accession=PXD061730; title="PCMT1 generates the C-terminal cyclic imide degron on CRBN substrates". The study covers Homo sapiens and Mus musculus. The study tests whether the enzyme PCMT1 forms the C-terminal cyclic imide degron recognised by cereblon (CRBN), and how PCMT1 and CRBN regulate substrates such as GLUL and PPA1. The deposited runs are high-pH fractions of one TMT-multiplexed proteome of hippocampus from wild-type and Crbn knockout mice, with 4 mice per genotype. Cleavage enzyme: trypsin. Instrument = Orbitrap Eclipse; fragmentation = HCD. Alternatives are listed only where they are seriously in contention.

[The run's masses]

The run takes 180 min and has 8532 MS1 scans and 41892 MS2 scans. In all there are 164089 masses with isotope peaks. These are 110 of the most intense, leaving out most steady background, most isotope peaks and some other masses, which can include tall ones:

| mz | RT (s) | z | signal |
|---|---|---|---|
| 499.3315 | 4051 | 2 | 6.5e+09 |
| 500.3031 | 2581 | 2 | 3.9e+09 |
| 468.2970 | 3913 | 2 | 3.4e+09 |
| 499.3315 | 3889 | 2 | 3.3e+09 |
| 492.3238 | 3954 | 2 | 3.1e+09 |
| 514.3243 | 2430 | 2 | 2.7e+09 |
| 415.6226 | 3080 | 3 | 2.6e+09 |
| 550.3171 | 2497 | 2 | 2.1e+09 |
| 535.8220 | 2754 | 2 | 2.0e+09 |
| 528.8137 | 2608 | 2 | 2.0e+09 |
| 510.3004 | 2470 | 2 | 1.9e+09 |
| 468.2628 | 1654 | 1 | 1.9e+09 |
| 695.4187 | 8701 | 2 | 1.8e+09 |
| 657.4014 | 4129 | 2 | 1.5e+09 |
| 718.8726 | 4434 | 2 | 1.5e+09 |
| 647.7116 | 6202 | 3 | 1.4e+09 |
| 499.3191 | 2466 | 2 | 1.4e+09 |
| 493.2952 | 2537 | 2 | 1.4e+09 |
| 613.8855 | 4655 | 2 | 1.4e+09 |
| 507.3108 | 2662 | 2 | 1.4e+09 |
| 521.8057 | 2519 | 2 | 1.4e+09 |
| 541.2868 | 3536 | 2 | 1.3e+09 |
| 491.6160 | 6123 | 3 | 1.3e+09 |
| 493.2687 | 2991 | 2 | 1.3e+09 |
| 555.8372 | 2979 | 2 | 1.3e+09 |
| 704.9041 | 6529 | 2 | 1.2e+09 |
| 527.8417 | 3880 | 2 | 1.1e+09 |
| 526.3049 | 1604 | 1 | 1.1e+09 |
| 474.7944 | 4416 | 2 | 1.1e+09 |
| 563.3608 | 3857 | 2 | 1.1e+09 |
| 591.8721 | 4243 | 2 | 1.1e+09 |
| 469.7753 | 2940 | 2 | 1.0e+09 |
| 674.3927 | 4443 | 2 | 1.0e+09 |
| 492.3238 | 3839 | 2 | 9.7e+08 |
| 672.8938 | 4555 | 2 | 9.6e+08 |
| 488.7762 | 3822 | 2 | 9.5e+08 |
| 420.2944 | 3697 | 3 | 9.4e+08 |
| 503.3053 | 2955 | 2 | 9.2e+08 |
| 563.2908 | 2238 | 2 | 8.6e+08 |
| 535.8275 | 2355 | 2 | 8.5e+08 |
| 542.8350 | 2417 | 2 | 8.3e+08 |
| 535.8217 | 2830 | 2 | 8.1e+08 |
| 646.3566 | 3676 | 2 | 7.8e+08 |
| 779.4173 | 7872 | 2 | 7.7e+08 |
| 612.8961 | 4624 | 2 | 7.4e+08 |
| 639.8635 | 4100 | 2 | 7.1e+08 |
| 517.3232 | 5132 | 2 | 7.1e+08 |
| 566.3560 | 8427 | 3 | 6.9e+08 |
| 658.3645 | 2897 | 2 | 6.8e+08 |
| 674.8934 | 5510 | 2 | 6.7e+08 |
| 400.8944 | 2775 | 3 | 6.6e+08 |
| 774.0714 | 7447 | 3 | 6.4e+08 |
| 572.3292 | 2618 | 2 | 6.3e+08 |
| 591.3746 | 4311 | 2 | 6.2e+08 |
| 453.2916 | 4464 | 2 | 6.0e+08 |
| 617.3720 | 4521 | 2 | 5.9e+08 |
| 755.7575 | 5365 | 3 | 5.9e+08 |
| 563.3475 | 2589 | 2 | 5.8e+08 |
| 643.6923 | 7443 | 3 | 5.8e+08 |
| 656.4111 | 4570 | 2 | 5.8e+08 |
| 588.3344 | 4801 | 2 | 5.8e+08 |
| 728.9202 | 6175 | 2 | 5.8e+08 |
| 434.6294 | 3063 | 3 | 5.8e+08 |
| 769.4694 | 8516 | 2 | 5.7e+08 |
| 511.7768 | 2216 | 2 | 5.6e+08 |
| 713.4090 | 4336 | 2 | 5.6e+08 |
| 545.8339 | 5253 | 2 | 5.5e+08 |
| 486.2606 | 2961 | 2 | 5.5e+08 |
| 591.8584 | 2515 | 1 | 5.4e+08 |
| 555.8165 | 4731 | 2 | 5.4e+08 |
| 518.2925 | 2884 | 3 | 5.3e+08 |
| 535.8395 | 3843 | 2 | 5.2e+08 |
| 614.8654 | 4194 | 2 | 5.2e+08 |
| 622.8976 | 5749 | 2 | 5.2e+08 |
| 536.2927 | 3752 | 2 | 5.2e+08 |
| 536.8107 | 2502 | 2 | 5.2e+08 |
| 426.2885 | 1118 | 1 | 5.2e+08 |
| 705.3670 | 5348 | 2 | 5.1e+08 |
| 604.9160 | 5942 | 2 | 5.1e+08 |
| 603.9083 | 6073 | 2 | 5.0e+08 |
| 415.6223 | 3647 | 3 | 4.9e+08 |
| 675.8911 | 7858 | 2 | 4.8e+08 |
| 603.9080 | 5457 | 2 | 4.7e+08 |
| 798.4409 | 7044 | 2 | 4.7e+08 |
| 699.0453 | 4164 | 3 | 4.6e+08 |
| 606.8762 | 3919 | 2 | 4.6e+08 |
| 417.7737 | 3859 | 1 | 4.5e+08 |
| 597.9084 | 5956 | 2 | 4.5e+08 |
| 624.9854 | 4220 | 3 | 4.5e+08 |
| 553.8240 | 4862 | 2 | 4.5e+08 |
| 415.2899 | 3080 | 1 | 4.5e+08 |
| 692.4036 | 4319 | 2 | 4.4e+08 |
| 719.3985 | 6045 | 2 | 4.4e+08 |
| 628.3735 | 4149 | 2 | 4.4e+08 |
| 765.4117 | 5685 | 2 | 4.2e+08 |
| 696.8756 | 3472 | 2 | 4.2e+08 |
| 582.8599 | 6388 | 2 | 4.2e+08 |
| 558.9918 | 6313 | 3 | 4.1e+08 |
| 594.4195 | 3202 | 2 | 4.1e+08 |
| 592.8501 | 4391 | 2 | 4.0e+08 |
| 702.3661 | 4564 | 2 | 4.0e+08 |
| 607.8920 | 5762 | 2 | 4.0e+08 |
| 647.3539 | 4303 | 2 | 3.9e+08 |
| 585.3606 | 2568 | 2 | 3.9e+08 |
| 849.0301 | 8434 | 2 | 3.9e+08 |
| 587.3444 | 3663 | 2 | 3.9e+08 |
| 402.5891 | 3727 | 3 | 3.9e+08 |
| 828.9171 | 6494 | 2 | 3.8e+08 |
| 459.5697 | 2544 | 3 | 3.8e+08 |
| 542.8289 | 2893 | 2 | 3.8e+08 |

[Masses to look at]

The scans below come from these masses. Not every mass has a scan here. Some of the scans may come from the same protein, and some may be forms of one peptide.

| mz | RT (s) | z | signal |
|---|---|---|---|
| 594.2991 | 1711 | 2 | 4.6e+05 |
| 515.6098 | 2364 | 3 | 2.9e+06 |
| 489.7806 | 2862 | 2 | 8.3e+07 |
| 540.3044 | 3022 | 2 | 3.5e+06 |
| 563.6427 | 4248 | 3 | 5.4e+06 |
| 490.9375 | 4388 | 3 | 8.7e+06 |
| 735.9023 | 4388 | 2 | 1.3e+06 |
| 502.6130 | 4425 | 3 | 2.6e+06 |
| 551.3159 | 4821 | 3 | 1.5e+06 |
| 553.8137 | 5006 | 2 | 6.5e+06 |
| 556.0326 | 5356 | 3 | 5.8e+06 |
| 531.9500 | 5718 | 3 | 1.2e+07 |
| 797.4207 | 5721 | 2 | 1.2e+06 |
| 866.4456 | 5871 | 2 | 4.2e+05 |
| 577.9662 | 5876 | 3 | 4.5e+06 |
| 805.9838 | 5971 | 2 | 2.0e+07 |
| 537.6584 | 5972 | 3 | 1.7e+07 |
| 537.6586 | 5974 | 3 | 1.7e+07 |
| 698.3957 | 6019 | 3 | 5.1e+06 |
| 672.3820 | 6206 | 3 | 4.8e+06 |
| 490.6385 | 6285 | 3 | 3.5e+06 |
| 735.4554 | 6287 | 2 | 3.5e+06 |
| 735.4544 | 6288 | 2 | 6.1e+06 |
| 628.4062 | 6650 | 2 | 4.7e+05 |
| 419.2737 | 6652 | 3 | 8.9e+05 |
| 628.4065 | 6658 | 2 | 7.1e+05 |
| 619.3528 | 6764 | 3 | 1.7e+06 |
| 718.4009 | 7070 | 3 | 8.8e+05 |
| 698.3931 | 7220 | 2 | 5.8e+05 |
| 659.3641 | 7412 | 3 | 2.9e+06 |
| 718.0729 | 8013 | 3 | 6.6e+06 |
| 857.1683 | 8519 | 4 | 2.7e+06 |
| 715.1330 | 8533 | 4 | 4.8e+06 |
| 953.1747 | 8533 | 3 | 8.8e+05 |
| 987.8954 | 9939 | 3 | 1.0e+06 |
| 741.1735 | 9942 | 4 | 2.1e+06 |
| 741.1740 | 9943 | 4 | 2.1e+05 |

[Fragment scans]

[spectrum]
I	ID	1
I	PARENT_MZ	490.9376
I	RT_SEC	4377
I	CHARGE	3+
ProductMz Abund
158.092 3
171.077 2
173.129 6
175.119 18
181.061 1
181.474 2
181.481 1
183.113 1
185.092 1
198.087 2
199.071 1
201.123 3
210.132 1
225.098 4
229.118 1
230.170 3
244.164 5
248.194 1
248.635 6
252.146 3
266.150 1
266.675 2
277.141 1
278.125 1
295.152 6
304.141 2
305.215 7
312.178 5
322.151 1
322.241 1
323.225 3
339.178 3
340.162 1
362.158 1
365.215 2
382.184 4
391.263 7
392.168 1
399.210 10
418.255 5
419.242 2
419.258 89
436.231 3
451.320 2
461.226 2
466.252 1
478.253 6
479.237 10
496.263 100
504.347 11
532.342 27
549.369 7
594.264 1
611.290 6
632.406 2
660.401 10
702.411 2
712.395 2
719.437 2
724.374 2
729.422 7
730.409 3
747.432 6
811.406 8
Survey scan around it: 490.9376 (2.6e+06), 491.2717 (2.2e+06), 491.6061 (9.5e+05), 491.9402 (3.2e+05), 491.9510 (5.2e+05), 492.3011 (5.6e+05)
Assigned peaks: 158.092 is y1-NH3, 173.129 is int SL-CO, 175.119 is y1, 183.113 is int SL-H2O, 185.092 is int PS, 201.123 is int SL, 225.098 is int SH, 229.118 is int LD, 248.635 is y4++, 295.152 is y2-NH3, 304.141 is int PSH-H2O, 305.215 is whole tag, 312.178 is y2, 322.151 is int PSH, 382.184 is y3-NH3, 391.263 is a1, 399.210 is y3, 419.258 is b1, 461.226 is y8-H2O++, 478.253 is y4-H2O, 479.237 is y4-NH3, 496.263 is y4, 504.347 is a2, 532.342 is b2, 594.264 is y5-NH3, 611.290 is y5, 632.406 is a3, 660.401 is b3, 719.437 is a4, 724.374 is y6, 729.422 is b4-H2O, 730.409 is b4-NH3, 747.432 is b4, 811.406 is y7
Top hit: [TMTpro]-NLQSLDPSHR (confidence 99%)

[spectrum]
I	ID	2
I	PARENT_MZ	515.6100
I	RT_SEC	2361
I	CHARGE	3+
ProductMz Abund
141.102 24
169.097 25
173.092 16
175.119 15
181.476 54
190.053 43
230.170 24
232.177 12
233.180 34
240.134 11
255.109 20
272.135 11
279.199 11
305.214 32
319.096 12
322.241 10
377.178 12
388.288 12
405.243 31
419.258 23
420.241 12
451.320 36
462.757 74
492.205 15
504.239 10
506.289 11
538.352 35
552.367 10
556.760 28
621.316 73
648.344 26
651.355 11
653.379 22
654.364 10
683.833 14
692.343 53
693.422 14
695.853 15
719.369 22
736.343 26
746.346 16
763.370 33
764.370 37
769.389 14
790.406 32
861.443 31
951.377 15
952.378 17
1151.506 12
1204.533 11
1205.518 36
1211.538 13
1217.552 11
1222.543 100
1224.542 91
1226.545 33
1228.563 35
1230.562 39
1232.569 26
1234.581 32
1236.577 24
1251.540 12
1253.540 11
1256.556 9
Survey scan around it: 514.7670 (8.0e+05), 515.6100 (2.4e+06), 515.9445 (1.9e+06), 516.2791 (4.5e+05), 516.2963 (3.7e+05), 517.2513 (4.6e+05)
Assigned peaks: 305.214 is whole tag, 405.243 is y4++, 419.258 is b1, 451.320 is y1, 462.757 is y5++, 504.239 is b6++, 506.289 is b2, 538.352 is y2, 621.316 is b3, 653.379 is y3, 736.343 is b4
Top hit: [TMTpro]-NSDDRDSK[TMTpro] (confidence 99%)

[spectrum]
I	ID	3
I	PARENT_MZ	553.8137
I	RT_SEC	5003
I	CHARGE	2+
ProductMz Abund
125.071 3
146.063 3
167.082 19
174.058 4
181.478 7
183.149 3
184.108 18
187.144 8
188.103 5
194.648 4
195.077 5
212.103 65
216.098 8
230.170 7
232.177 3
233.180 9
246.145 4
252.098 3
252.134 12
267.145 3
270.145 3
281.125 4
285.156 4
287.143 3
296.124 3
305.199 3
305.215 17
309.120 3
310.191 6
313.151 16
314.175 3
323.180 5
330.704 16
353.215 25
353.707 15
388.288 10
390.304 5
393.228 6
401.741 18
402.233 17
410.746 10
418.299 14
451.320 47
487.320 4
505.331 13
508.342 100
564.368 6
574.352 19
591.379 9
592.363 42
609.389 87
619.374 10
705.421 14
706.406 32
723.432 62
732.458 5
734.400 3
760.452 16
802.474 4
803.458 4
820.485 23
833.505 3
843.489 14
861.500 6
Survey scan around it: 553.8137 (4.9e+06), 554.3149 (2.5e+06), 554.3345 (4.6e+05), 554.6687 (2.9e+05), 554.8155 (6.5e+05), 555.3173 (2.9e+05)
Assigned peaks: 146.063 is a1, 174.058 is b1, 184.108 is int PN-CO, 188.103 is int NT-CO, 212.103 is int PN, 216.098 is int NT, 287.143 is b2, 305.215 is whole tag, 313.151 is int PNT, 353.215 is y4-H2O++, 353.707 is y4-NH3++, 401.741 is y5-H2O++, 402.233 is y5-NH3++, 410.746 is y5++, 451.320 is y1, 508.342 is y2, 591.379 is y3-H2O, 592.363 is y3-NH3, 609.389 is y3, 705.421 is y4-H2O, 706.406 is y4-NH3, 723.432 is y4, 802.474 is y5-H2O, 803.458 is y5-NH3, 820.485 is y5
Top hit: [Acetyl]-MLPNTGK[TMTpro] (confidence 99%)

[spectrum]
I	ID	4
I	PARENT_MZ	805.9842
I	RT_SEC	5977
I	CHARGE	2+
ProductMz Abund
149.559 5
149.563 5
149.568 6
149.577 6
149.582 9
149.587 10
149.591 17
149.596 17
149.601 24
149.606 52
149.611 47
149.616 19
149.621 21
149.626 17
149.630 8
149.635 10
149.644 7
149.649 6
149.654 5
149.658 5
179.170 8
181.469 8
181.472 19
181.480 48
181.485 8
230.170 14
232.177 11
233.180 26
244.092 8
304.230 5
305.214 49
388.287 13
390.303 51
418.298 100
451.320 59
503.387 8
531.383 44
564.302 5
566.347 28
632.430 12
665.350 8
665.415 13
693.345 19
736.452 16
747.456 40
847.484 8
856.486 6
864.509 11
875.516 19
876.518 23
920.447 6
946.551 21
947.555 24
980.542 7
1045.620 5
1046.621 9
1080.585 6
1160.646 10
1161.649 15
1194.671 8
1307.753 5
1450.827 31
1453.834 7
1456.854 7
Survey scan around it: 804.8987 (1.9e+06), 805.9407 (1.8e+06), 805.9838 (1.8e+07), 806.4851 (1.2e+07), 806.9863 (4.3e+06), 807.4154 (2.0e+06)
Assigned peaks: 305.214 is whole tag, 390.303 is a1, 418.298 is b1, 451.320 is y1, 503.387 is a2, 531.383 is b2, 566.347 is y2, 632.430 is b3, 665.415 is y3, 736.452 is y4, 747.456 is b4, 847.484 is y5-NH3, 864.509 is y5, 875.516 is b5, 946.551 is b6, 947.555 is b6 isotope, 1045.620 is b7, 1080.585 is y7, 1160.646 is b8
Top hit: [TMTpro]-LLTDQAVDK[TMTpro] (confidence 99%)

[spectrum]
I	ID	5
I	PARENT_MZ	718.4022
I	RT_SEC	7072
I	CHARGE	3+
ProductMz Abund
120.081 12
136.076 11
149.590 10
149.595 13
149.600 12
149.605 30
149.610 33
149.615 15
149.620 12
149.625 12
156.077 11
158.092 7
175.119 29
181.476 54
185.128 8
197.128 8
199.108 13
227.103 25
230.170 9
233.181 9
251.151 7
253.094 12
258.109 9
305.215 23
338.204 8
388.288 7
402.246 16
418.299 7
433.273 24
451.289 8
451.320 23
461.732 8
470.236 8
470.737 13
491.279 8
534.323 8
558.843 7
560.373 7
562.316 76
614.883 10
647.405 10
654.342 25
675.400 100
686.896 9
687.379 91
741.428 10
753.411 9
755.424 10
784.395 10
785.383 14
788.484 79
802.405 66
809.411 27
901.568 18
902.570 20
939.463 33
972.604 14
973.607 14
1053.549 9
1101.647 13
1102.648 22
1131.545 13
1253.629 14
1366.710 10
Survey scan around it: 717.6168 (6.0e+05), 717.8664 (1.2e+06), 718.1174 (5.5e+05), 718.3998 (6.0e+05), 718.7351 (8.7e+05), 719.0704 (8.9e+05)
Assigned peaks: 158.092 is y1-NH3, 175.119 is y1, 185.128 is int LA, 251.151 is int IH, 253.094 is int HN[Deamidated], 258.109 is int EQ, 305.215 is whole tag, 402.246 is y3, 433.273 is b1, 470.236 is y8++, 534.323 is a2, 562.316 is b2, 647.405 is a3, 675.400 is b3, 687.379 is y6, 753.411 is b11-H2O++, 784.395 is y7-H2O, 785.383 is y7-NH3, 788.484 is b4, 802.405 is y7, 901.568 is b5, 902.570 is b5 isotope, 939.463 is y8, 972.604 is b6, 973.607 is b6 isotope, 1101.647 is b7
Top hit: [TMTpro]-QELILAEIHN[Deamidated]GVEQVR (confidence 99%)

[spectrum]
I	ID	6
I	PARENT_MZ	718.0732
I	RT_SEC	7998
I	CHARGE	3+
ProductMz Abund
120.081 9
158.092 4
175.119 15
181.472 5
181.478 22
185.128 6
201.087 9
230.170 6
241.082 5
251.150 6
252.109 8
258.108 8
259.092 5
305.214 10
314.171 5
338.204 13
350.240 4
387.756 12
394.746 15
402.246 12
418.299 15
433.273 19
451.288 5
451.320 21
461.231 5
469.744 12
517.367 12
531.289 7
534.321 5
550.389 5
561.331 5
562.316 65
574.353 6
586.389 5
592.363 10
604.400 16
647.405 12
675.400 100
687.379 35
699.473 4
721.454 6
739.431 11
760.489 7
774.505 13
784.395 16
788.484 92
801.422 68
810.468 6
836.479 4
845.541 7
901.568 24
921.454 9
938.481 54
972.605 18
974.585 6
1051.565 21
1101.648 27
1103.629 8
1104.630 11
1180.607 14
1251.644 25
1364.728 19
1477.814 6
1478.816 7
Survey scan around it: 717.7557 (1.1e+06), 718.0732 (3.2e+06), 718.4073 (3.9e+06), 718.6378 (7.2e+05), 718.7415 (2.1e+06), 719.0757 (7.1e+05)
Compared with scan 5, this peptide measures about 0.99 Da lighter. Recurring here: that scan's b3, b4, b5, b6, b7, y1, y3 and y6. Shifted by that mass, divided by the ion's charge: that scan's y7 to 801.422, y8 to 938.481, y8++ to 469.744.
Assigned peaks: 158.092 is y1-NH3, 175.119 is y1, 185.128 is int LA, 201.087 is int AE, 251.150 is int IH, 252.109 is int HN, 258.108 is int EQ, 305.214 is whole tag, 314.171 is int LAE, 402.246 is y3, 433.273 is b1, 461.231 is y8-NH3++, 469.744 is y8++, 531.289 is y4, 534.321 is a2, 562.316 is b2, 647.405 is a3, 675.400 is b3, 687.379 is y6, 760.489 is a4, 784.395 is y7-NH3, 788.484 is b4, 801.422 is y7, 901.568 is b5, 921.454 is y8-NH3, 938.481 is y8, 972.605 is b6, 1051.565 is y9, 1101.648 is b7, 1180.607 is y10, 1251.644 is y11, 1364.728 is y12, 1477.814 is y13, 1478.816 is y13 isotope
Top hit: [TMTpro]-QELILAEIHNGVEQVR (confidence 99%)

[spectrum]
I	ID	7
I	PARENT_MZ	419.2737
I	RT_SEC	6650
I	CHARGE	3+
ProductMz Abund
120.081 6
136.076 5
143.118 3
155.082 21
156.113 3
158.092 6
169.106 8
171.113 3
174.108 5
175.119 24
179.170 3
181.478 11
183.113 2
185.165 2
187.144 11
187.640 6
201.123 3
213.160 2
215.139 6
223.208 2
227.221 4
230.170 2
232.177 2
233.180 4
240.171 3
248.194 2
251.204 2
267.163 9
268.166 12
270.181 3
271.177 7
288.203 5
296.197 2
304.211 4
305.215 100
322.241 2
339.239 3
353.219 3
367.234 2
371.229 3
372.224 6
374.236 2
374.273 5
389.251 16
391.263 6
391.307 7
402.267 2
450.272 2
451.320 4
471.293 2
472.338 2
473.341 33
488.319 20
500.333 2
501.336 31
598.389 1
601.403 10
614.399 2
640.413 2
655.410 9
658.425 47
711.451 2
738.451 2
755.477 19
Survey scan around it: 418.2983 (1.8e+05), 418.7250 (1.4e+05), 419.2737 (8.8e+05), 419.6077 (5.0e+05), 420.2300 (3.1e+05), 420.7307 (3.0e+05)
Assigned peaks: 143.118 is int GL-CO, 155.082 is int PG, 158.092 is y1-NH3, 171.113 is int GL, 175.119 is y1, 183.113 is int VT-H2O, 185.165 is int LV-CO, 187.144 is int TL-CO, 201.123 is int VT, 213.160 is int LV, 215.139 is int TL, 268.166 is int PGL, 270.181 is int GLV, 271.177 is y2-NH3, 288.203 is y2, 305.215 is whole tag, 367.234 is int VPGL, 371.229 is int GLVT, 372.224 is y3-NH3, 374.273 is a1, 389.251 is y3, 402.267 is b1, 471.293 is y4-NH3, 473.341 is a2, 488.319 is y4, 501.336 is b2, 598.389 is b3, 601.403 is y5, 640.413 is y6-H2O, 655.410 is b4, 658.425 is y6, 738.451 is y7-NH3, 755.477 is y7
Top hit: [TMTpro]-PVPGLVTLR (confidence 99%)

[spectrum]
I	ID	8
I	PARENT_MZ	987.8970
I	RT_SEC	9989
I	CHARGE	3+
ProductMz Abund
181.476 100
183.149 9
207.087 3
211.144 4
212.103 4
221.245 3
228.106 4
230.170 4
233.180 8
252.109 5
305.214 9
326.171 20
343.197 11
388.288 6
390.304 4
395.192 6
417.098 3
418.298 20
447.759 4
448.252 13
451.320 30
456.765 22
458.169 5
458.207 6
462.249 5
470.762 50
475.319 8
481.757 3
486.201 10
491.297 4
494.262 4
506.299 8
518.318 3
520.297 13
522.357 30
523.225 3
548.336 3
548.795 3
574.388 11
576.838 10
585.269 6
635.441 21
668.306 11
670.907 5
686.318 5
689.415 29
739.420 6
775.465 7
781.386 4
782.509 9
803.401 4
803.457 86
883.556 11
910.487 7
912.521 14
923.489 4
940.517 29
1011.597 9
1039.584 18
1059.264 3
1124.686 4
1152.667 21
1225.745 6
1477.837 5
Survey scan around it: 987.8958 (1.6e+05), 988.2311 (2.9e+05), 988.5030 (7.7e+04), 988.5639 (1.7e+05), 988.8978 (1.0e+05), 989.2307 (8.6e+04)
Assigned peaks: 183.149 is int LP-CO, 211.144 is int LP, 252.109 is int NH, 305.214 is whole tag, 326.171 is int PLD, 343.197 is int TLQ, 390.304 is a1, 418.298 is b1, 451.320 is y1, 462.249 is b6-NH3++, 470.762 is b6++, 475.319 is b2, 486.201 is int PLDC[Carbamidomethyl], 520.297 is b7++, 522.357 is y2, 574.388 is b3, 576.838 is b8++, 585.269 is int PLDC[Carbamidomethyl]V, 635.441 is y3, 686.318 is int PLDC[Carbamidomethyl]VT, 689.415 is b4, 739.420 is b11++, 775.465 is a5, 782.509 is y4, 803.457 is b5, 883.556 is y5, 910.487 is b14-H2O++, 912.521 is a6, 923.489 is b6-NH3, 940.517 is b6, 1039.584 is b7, 1152.667 is b8, 1225.745 is y8, 1477.837 is b11
Top hit: [TMTpro]-IGVDNHVLPLDC[Carbamidomethyl]VTLQTFLAK[TMTpro] (confidence 99%)

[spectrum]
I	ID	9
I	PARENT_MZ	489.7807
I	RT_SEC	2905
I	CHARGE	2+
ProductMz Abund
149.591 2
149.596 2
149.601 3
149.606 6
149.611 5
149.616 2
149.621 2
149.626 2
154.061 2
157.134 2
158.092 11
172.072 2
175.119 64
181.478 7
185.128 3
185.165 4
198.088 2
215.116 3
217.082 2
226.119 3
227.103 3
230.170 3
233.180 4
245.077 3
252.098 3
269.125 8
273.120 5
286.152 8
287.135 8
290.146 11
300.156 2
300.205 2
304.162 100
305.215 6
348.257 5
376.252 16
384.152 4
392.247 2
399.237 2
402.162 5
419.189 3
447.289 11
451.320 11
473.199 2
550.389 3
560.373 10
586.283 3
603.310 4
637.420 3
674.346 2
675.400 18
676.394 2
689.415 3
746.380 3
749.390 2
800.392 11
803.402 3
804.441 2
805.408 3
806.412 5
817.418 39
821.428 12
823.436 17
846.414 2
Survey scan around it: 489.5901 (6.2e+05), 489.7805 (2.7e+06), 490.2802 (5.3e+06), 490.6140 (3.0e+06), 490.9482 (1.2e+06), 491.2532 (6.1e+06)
Assigned peaks: no assignments
Top hit: unknown

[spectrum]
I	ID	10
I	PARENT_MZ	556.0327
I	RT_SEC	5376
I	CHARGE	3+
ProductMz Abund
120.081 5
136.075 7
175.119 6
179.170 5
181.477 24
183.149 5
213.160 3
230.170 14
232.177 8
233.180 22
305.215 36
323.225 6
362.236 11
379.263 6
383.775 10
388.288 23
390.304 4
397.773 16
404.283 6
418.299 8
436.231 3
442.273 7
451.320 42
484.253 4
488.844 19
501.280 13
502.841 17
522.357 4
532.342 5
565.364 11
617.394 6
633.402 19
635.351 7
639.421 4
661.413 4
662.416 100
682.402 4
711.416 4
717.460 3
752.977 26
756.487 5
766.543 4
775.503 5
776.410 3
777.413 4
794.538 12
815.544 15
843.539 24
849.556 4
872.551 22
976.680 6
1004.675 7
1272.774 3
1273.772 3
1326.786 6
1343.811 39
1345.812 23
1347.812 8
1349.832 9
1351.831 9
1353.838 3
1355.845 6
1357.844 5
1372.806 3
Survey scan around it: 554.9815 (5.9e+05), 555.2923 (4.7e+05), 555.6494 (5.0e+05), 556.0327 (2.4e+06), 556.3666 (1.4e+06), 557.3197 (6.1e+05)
Assigned peaks: 305.215 is whole tag, 362.236 is b1, 397.773 is b2++, 451.320 is y1, 502.841 is b4++, 565.364 is y2, 662.416 is y3, 766.543 is a2, 775.503 is y4, 794.538 is b2, 872.551 is y5, 976.680 is a4, 1004.675 is b4
Top hit: [TMTpro]-GK[TMTpro]PIPNK[TMTpro] (confidence 99%)

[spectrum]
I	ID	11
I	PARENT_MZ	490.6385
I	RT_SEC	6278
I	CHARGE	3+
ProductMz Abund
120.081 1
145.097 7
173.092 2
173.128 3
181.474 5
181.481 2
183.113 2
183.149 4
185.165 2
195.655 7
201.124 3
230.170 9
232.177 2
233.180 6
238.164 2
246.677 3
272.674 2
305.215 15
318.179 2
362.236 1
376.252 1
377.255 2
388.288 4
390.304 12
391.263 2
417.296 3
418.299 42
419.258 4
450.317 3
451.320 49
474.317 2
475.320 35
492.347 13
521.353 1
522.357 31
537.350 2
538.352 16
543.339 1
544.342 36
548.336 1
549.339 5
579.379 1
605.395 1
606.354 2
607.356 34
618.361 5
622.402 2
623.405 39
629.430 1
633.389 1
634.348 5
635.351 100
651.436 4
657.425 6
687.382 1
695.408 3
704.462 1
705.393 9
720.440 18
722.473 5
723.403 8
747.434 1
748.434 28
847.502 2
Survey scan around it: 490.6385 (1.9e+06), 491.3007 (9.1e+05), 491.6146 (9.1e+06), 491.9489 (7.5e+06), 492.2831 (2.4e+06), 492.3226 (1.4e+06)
Assigned peaks: 145.097 is int TA-CO, 173.092 is int TA, 173.128 is int VT-CO, 183.113 is int VT-H2O, 201.124 is int VT, 305.215 is whole tag, 390.304 is a1, 418.299 is b1, 451.320 is y1, 475.320 is b2, 522.357 is y2, 605.395 is y3-H2O, 607.356 is a3, 623.405 is y3, 635.351 is b3, 704.462 is y4-H2O, 720.440 is a4, 722.473 is y4, 748.434 is b4, 847.502 is b5
Top hit: [TMTpro]-IGC[Carbamidomethyl]IVTAK[TMTpro] (confidence 99%)

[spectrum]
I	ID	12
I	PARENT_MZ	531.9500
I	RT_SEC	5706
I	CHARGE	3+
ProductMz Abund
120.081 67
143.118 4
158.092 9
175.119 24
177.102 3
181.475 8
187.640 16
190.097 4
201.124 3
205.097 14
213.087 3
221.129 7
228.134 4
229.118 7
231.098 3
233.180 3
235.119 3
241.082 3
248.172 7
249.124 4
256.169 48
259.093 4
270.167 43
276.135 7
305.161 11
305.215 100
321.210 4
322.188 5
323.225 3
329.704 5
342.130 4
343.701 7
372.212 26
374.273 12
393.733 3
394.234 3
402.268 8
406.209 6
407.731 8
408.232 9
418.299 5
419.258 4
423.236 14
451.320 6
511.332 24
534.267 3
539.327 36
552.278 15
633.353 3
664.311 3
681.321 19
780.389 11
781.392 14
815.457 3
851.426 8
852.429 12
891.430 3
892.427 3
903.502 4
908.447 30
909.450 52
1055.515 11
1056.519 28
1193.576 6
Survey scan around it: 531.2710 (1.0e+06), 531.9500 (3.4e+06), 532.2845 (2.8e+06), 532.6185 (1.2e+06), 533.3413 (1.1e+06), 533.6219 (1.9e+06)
Assigned peaks: 120.081 is Imm-F, 158.092 is y1-NH3, 175.119 is y1, 177.102 is int FG-CO, 201.124 is int VE-CO, 205.097 is int FG, 213.087 is int ET-H2O, 221.129 is int TF-CO, 228.134 is int GAV, 229.118 is int VE, 231.098 is int ET, 241.082 is int EE-H2O, 249.124 is int TF, 259.093 is int EE, 270.167 is b2++, 276.135 is int FGA, 305.161 is y2-NH3, 305.215 is whole tag, 322.188 is y2, 343.701 is b3++, 372.212 is b4++, 374.273 is a1, 402.268 is b1, 406.209 is y3-NH3, 407.731 is b5++, 408.232 is b5++ isotope, 423.236 is y3, 511.332 is a2, 534.267 is y4-H2O, 539.327 is b2, 552.278 is y4, 681.321 is y5, 780.389 is y6, 851.426 is y7, 891.430 is y8-NH3, 892.427 is y8-NH3 isotope, 908.447 is y8, 1055.515 is y9
Top hit: [TMTpro]-PHFGAVEETFR (confidence 99%)

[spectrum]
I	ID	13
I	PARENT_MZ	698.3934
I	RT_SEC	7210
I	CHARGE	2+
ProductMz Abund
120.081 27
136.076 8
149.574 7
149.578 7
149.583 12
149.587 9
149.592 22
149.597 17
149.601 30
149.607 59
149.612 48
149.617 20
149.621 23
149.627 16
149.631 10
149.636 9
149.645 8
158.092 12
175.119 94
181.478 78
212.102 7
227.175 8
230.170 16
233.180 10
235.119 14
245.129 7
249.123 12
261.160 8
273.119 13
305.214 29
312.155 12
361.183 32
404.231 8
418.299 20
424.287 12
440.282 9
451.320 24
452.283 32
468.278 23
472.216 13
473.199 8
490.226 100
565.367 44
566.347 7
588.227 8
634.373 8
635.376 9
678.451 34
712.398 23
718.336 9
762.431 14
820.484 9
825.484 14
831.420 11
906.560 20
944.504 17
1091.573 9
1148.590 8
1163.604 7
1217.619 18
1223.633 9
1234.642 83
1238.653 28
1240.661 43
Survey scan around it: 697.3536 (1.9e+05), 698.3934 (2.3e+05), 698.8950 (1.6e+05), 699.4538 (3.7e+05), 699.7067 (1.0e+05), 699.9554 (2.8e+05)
Assigned peaks: 120.081 is Imm-F, 158.092 is y1-NH3, 175.119 is y1, 273.119 is y2-NH3, 305.214 is whole tag, 361.183 is y3, 424.287 is a1, 452.283 is b1, 472.216 is y4-H2O, 473.199 is y4-NH3, 490.226 is y4, 565.367 is b2, 588.227 is y5-NH3, 678.451 is b3, 718.336 is y6, 831.420 is y7, 906.560 is b5, 944.504 is y8
Top hit: [TMTpro]-FLIIDEADR (confidence 99%)

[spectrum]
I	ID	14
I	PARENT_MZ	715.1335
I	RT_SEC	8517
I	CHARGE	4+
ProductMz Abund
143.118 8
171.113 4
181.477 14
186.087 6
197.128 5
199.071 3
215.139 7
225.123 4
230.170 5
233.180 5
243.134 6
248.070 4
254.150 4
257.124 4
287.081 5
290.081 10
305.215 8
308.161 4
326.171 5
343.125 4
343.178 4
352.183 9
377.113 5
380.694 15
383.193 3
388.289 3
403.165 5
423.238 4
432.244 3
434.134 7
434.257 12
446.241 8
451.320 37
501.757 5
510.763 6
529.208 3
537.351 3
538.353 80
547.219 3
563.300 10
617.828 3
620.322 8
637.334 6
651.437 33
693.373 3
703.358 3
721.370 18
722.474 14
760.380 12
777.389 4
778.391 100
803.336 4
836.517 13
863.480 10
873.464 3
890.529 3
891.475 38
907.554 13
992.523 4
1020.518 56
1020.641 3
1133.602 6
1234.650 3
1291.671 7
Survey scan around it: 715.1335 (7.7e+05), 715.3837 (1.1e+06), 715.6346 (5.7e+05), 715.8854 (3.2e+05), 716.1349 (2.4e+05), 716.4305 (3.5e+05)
Assigned peaks: 143.118 is int GI-CO, 171.113 is int GI, 186.087 is int AN, 197.128 is int LT-H2O, 215.139 is int LT, 225.123 is int IE-H2O, 243.134 is int IE, 248.070 is int SC[Carbamidomethyl], 257.124 is int ANA, 290.081 is int C[Carbamidomethyl]E, 305.215 is whole tag, 377.113 is int SC[Carbamidomethyl]E, 403.165 is int C[Carbamidomethyl]EI, 434.134 is int GSC[Carbamidomethyl]E, 434.257 is b1, 451.320 is y1, 538.353 is y2, 563.300 is b2, 620.322 is b3, 651.437 is y3, 693.373 is a4, 703.358 is b4-H2O, 721.370 is b4, 722.474 is y4, 760.380 is b5-H2O, 778.391 is b5, 836.517 is y5, 863.480 is a6, 873.464 is b6-H2O, 890.529 is y6-NH3, 891.475 is b6, 907.554 is y6, 992.523 is a7, 1020.518 is b7, 1020.641 is y7, 1133.602 is b8, 1234.650 is b9, 1291.671 is b10
Top hit: [TMTpro]-EEGTGIELTGIGSC[Carbamidomethyl]EIANALSK[TMTpro] (confidence 99%)

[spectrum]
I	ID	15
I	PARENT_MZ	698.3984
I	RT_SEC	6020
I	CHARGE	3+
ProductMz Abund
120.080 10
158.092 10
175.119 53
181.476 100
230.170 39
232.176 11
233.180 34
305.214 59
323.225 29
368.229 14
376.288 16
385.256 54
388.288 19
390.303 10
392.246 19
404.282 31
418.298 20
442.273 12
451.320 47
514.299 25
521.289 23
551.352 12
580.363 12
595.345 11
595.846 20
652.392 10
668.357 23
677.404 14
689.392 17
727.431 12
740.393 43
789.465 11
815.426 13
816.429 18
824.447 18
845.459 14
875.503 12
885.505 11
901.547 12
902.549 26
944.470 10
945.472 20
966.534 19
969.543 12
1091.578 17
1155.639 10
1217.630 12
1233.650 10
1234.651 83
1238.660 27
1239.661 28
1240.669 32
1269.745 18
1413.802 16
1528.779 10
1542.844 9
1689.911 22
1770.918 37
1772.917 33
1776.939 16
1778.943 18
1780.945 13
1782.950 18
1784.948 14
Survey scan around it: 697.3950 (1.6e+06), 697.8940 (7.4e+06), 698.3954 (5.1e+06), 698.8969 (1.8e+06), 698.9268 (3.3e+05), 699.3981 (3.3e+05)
Assigned peaks: 120.080 is Imm-F, 158.092 is y1-NH3, 175.119 is y1, 305.214 is whole tag, 368.229 is y3-NH3, 376.288 is a1, 385.256 is y3, 404.282 is b1, 514.299 is y4, 551.352 is b2, 677.404 is b7++, 740.393 is y6, 824.447 is b5, 845.459 is y12++, 885.505 is int PK[TMTpro]PEE, 1269.745 is y8, 1413.802 is y10, 1542.844 is y11, 1689.911 is y12
Top hit: [TMTpro]-VFEGSPK[TMTpro]PEEPLR (confidence 99%)

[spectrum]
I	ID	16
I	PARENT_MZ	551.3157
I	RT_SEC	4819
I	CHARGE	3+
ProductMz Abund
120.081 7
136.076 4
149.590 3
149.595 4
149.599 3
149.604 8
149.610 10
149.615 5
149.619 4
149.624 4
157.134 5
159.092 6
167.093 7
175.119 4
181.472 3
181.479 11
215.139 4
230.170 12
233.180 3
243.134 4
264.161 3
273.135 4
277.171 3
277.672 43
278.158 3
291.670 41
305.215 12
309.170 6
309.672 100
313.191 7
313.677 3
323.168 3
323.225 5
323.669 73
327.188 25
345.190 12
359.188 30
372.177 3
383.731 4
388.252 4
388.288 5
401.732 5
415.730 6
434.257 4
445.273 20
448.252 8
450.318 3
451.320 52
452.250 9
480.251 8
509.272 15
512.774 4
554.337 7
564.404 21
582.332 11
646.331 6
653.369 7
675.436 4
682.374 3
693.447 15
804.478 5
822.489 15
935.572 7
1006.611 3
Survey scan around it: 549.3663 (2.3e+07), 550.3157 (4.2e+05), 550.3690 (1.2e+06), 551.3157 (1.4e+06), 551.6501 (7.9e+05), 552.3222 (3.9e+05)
Assigned peaks: 305.215 is whole tag, 323.669 is b3++, 359.188 is b4++, 372.177 is int LEE, 415.730 is b5++, 445.273 is b2-CH4SO, 451.320 is y1, 452.250 is b1, 480.251 is b6++, 509.272 is b2, 564.404 is y2, 582.332 is b3-CH4SO, 646.331 is b3, 653.369 is b4-CH4SO, 675.436 is y3-H2O, 693.447 is y3, 804.478 is y4-H2O, 822.489 is y4, 935.572 is y5, 1006.611 is y6
Top hit: [TMTpro]-M[Oxidation]GHALEEIK[TMTpro] (confidence 99%)

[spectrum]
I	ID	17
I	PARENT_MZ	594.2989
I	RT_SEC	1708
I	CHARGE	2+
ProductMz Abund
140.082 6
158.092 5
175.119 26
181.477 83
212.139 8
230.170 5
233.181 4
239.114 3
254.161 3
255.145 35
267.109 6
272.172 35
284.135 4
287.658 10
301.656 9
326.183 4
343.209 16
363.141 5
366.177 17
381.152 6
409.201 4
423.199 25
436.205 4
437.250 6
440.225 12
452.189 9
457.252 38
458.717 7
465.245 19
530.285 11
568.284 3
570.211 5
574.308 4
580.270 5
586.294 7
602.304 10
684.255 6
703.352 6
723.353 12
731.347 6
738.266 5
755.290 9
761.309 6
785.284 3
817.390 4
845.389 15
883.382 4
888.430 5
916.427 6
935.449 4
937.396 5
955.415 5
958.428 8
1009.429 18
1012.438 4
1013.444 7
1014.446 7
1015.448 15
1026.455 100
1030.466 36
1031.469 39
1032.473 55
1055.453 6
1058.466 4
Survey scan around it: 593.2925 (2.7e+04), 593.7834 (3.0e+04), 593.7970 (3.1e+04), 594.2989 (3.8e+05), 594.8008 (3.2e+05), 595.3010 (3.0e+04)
Assigned peaks: 158.092 is y1-NH3, 175.119 is y1, 254.161 is y2-H2O, 255.145 is y2-NH3, 272.172 is y2, 326.183 is y3-NH3, 343.209 is y3, 363.141 is int HEN-H2O, 381.152 is int HEN, 423.199 is b4++, 437.250 is a1, 440.225 is y4-NH3, 452.189 is int HENA, 457.252 is y4, 458.717 is b5++, 465.245 is b1, 568.284 is y5-H2O, 574.308 is a2, 586.294 is y5, 602.304 is b2, 703.352 is a3, 723.353 is y6, 731.347 is b3, 817.390 is a4, 845.389 is b4, 888.430 is a5, 916.427 is b5
Top hit: [TMTpro]-C[Carbamidomethyl]HENAPR (confidence 99%)

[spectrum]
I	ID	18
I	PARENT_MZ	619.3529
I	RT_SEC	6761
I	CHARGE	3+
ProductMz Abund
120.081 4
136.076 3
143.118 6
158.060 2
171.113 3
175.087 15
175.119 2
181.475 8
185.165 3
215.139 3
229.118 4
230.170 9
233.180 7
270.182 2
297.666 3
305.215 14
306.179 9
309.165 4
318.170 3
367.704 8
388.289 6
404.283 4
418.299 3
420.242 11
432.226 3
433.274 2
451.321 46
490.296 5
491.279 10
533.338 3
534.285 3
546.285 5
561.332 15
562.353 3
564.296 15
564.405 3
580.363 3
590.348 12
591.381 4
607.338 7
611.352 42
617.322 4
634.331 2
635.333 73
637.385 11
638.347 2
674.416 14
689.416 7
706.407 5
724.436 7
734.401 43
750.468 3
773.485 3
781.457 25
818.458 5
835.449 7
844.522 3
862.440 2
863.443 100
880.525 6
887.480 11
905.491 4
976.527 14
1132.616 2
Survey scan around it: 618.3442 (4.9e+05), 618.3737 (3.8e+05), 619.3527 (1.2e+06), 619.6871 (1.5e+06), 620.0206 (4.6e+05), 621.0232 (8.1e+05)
Assigned peaks: 143.118 is int AV-CO, 171.113 is int AV, 229.118 is int VE, 270.182 is int IVG, 297.666 is y2-NH3++, 305.215 is whole tag, 306.179 is y2++, 420.242 is b1, 451.321 is y1, 546.285 is b3-H2O, 564.296 is b3, 607.338 is a4, 611.352 is y2, 617.322 is b4-H2O, 635.333 is b4, 706.407 is a5, 724.436 is y3, 734.401 is b5, 781.457 is y4, 835.449 is a6, 863.443 is b6, 880.525 is y5, 976.527 is b7, 1132.616 is b9
Top hit: [TMTpro]-DGSAVEIVGLC[Carbamidomethyl]K[TMTpro] (confidence 99%)

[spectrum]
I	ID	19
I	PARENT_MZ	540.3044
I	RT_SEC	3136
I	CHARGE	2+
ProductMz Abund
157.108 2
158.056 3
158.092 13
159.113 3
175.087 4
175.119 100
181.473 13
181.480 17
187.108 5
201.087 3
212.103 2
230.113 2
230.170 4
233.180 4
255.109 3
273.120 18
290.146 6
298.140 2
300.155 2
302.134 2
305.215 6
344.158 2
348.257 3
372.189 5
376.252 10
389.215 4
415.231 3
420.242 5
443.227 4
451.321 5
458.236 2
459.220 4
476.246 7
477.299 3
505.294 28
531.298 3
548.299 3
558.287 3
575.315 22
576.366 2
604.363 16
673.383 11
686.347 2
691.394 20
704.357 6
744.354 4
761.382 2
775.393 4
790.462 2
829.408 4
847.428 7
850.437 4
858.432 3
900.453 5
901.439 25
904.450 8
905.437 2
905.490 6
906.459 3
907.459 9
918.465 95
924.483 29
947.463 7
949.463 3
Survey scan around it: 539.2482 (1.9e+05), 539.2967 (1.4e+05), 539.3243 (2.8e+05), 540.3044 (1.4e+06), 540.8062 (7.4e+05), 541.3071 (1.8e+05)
Assigned peaks: 157.108 is y1-H2O, 158.092 is y1-NH3, 159.113 is int VS-CO, 175.119 is y1, 187.108 is int VS, 230.113 is y4-NH3++, 273.120 is y2-NH3, 290.146 is y2, 302.134 is int SVD, 305.215 is whole tag, 348.257 is a1, 372.189 is y3-NH3, 376.252 is b1, 389.215 is y3, 458.236 is y4-H2O, 459.220 is y4-NH3, 476.246 is y4, 477.299 is a2, 505.294 is b2, 531.298 is precursor-H2O++, 558.287 is y5-NH3, 575.315 is y5, 576.366 is a3, 604.363 is b3, 673.383 is b4-H2O, 686.347 is y6-H2O, 691.394 is b4, 704.357 is y6, 790.462 is b5, 905.490 is b6
Top hit: [TMTpro]-AEVSVDR (confidence 99%)

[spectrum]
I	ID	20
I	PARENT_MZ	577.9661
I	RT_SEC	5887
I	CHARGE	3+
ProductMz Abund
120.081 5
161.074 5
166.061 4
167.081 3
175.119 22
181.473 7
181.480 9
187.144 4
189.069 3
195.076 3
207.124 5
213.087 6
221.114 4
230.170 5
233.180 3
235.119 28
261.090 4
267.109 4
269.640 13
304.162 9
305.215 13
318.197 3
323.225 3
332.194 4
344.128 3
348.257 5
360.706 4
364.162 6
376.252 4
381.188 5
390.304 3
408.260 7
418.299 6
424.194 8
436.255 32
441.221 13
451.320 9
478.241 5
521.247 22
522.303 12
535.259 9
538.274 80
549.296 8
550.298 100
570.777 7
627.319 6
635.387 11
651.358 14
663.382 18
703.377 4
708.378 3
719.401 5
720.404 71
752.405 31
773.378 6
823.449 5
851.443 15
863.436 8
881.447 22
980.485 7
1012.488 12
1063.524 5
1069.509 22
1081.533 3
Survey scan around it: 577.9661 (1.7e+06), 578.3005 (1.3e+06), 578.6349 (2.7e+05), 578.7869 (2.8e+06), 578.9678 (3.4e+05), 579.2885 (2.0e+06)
Assigned peaks: 161.074 is int GM-CO, 175.119 is y1, 189.069 is int GM, 207.124 is int PH-CO, 221.114 is y3++, 235.119 is int PH, 261.090 is int ME, 267.109 is int HE, 269.640 is y4++, 304.162 is y2, 305.215 is whole tag, 364.162 is int PHE, 408.260 is a1, 424.194 is y3-NH3, 436.255 is b1, 441.221 is y3, 521.247 is y4-NH3, 522.303 is a2, 535.259 is y9++, 538.274 is y4, 550.298 is b2, 635.387 is a3, 651.358 is y5, 663.382 is b3, 703.377 is b4-NH3, 720.404 is b4, 752.405 is y6, 823.449 is a5, 851.443 is b5, 863.436 is y7-H2O, 881.447 is y7, 980.485 is b6, 1012.488 is y8, 1063.524 is b7-H2O, 1069.509 is y9, 1081.533 is b7
Top hit: [TMTpro]-MNIGMETLPHER (confidence 99%)

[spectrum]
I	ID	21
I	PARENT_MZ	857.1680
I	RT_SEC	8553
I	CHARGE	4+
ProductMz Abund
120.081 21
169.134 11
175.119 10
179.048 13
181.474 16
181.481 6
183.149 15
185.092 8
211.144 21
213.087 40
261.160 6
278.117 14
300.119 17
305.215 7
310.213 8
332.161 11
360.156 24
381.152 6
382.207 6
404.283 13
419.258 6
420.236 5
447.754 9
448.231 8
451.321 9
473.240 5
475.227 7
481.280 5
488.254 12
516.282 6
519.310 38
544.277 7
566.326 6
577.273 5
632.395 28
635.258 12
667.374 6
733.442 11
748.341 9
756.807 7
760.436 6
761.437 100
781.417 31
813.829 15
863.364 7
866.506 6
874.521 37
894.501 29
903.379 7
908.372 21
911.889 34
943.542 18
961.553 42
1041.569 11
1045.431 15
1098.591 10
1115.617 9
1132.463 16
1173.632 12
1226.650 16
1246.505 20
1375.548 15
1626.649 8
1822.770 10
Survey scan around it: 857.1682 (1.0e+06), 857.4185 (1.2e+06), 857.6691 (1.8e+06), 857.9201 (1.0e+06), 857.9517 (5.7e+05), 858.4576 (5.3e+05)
Assigned peaks: 120.081 is Imm-F, 175.119 is y1, 185.092 is int SP, 213.087 is int PD, 261.160 is int FL, 300.119 is int SPD, 305.215 is whole tag, 360.156 is int PDF, 381.152 is int HEN, 404.283 is b1, 448.231 is int PVGGH, 473.240 is int PDFL, 475.227 is y4, 519.310 is b2, 544.277 is int PDFLA, 577.273 is int PVGGHE, 632.395 is b3, 635.258 is y5, 733.442 is a4, 748.341 is y6, 756.807 is y12++, 761.437 is b4, 813.829 is y14++, 863.364 is y15++, 874.521 is b5, 903.379 is y16-NH3++, 908.372 is y7, 911.889 is y16++, 943.542 is b6-H2O, 961.553 is b6, 1045.431 is y8, 1132.463 is y9, 1173.632 is b8, 1246.505 is y10, 1375.548 is y11, 1626.649 is y14, 1822.770 is y16
Top hit: [TMTpro]-VDLEISPDFLAVPVGGHENSHC[Carbamidomethyl]IC[Carbamidomethyl]GNER (confidence 99%)

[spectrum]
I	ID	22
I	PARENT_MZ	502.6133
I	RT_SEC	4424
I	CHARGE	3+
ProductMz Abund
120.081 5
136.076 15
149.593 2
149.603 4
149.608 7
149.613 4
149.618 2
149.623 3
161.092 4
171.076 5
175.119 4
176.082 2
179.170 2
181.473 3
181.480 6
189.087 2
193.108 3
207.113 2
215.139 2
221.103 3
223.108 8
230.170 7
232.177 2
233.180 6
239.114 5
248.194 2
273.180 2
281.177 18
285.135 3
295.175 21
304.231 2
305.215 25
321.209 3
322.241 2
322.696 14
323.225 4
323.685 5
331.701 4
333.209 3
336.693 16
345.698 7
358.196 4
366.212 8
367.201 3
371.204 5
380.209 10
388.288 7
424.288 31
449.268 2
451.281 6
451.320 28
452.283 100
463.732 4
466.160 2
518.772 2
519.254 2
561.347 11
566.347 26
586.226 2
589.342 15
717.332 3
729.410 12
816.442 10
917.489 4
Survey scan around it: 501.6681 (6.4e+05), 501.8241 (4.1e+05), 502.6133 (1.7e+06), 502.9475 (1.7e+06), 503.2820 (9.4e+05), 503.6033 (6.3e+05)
Assigned peaks: 120.081 is Imm-F, 136.076 is Imm-Y, 161.092 is int TS-CO, 171.076 is int TS-H2O, 189.087 is int TS, 221.103 is int HT-H2O, 239.114 is int HT, 295.175 is b2++, 305.215 is whole tag, 336.693 is b3-H2O++, 345.698 is b3++, 380.209 is b4-H2O++, 424.288 is a1, 451.320 is y1, 452.283 is b1, 518.772 is y6-H2O++, 519.254 is b6-H2O++, 561.347 is a2, 566.347 is y2, 589.342 is b2, 729.410 is y3, 816.442 is y4, 917.489 is y5
Top hit: [TMTpro]-FHTSYDK[TMTpro] (confidence 99%)

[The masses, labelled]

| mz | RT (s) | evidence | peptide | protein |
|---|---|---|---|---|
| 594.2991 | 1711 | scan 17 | [TMTpro]-C[Carbamidomethyl]HENAPR | Pip4k2a |
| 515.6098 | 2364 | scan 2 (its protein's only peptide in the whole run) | [TMTpro]-NSDDRDSK[TMTpro] | Cdk11b (or a close relative) (rests on one peptide) |
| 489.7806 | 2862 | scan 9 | not assigned | - |
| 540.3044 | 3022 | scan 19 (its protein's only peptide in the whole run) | [TMTpro]-AEVSVDR | Stat2 (rests on one peptide) |
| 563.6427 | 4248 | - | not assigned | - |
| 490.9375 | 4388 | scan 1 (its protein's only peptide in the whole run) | [TMTpro]-NLQSLDPSHR | Cck (rests on one peptide) |
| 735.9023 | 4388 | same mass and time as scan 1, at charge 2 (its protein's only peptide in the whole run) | [TMTpro]-NLQSLDPSHR | Cck (rests on one peptide) |
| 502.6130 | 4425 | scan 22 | [TMTpro]-FHTSYDK[TMTpro] | Pip4k2a |
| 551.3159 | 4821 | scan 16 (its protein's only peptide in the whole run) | [TMTpro]-M[Oxidation]GHALEEIK[TMTpro] | Khdrbs3 (rests on one peptide) |
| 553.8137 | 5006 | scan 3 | [Acetyl]-MLPNTGK[TMTpro] | Hsdl2 |
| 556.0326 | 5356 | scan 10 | [TMTpro]-GK[TMTpro]PIPNK[TMTpro] | Pzp |
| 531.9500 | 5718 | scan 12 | [TMTpro]-PHFGAVEETFR | Hsdl2 |
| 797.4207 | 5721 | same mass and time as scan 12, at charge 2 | [TMTpro]-PHFGAVEETFR | Hsdl2 |
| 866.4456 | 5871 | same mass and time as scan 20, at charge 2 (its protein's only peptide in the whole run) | [TMTpro]-MNIGMETLPHER | Adgrb3 (rests on one peptide) |
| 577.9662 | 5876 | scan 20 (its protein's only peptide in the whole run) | [TMTpro]-MNIGMETLPHER | Adgrb3 (rests on one peptide) |
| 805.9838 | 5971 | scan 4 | [TMTpro]-LLTDQAVDK[TMTpro] | Pzp |
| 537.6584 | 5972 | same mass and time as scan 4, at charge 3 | [TMTpro]-LLTDQAVDK[TMTpro] | Pzp |
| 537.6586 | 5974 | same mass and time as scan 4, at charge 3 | [TMTpro]-LLTDQAVDK[TMTpro] | Pzp |
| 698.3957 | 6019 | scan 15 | [TMTpro]-VFEGSPK[TMTpro]PEEPLR | Nceh1 |
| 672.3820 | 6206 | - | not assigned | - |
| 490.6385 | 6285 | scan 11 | [TMTpro]-IGC[Carbamidomethyl]IVTAK[TMTpro] | Aimp1 |
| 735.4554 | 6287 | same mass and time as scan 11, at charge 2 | [TMTpro]-IGC[Carbamidomethyl]IVTAK[TMTpro] | Aimp1 |
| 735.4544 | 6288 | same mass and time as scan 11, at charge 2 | [TMTpro]-IGC[Carbamidomethyl]IVTAK[TMTpro] | Aimp1 |
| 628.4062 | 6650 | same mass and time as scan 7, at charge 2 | [TMTpro]-PVPGLVTLR | Pzp |
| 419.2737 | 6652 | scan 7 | [TMTpro]-PVPGLVTLR | Pzp |
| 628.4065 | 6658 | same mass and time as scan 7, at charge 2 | [TMTpro]-PVPGLVTLR | Pzp |
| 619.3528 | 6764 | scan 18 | [TMTpro]-DGSAVEIVGLC[Carbamidomethyl]K[TMTpro] | Agl |
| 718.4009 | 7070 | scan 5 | [TMTpro]-QELILAEIHN[Deamidated]GVEQVR | Aimp1 |
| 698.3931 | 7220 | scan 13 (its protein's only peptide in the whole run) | [TMTpro]-FLIIDEADR | Ddx51 (rests on one peptide) |
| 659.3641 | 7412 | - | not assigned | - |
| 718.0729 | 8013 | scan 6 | [TMTpro]-QELILAEIHNGVEQVR | Aimp1 |
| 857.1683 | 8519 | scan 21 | [TMTpro]-VDLEISPDFLAVPVGGHENSHC[Carbamidomethyl]IC[Carbamidomethyl]GNER | Pzp |
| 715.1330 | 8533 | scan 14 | [TMTpro]-EEGTGIELTGIGSC[Carbamidomethyl]EIANALSK[TMTpro] | Pzp |
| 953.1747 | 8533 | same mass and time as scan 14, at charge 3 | [TMTpro]-EEGTGIELTGIGSC[Carbamidomethyl]EIANALSK[TMTpro] | Pzp |
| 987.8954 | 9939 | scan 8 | [TMTpro]-IGVDNHVLPLDC[Carbamidomethyl]VTLQTFLAK[TMTpro] | Agl |
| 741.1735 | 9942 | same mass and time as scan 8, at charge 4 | [TMTpro]-IGVDNHVLPLDC[Carbamidomethyl]VTLQTFLAK[TMTpro] | Agl |
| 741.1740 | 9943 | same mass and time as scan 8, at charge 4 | [TMTpro]-IGVDNHVLPLDC[Carbamidomethyl]VTLQTFLAK[TMTpro] | Agl |

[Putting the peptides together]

- Scans 3 and 12: 2 peptides of Hydroxysteroid dehydrogenase-like protein 2 (Hsdl2, Q2TPA8). These scans cover residues 1-7 and 377-387 of its 490 residues.
- Scans 4, 7, 10, 14 and 21: 5 peptides of Pregnancy zone protein (Pzp, Q61838). These scans cover residues 73-81, 257-265, 327-348, 375-381 and 838-865 of its 1495 residues.
- Scans 5, 6 and 11: 2 peptides of Aminoacyl tRNA synthase complex-interacting multifunctional protein 1 (Aimp1, P31230). These scans cover residues 64-79 and 157-164 of its 310 residues.
- Scans 8 and 18: 2 peptides of Glycogen debranching enzyme (Agl, F8VPN4). These scans cover residues 115-135 and 1280-1291 of its 1532 residues.
- Scans 17 and 22: 2 peptides of Phosphatidylinositol 5-phosphate 4-kinase type-2 alpha (Pip4k2a, O70172). These scans cover residues 134-140 and 343-349 of its 405 residues.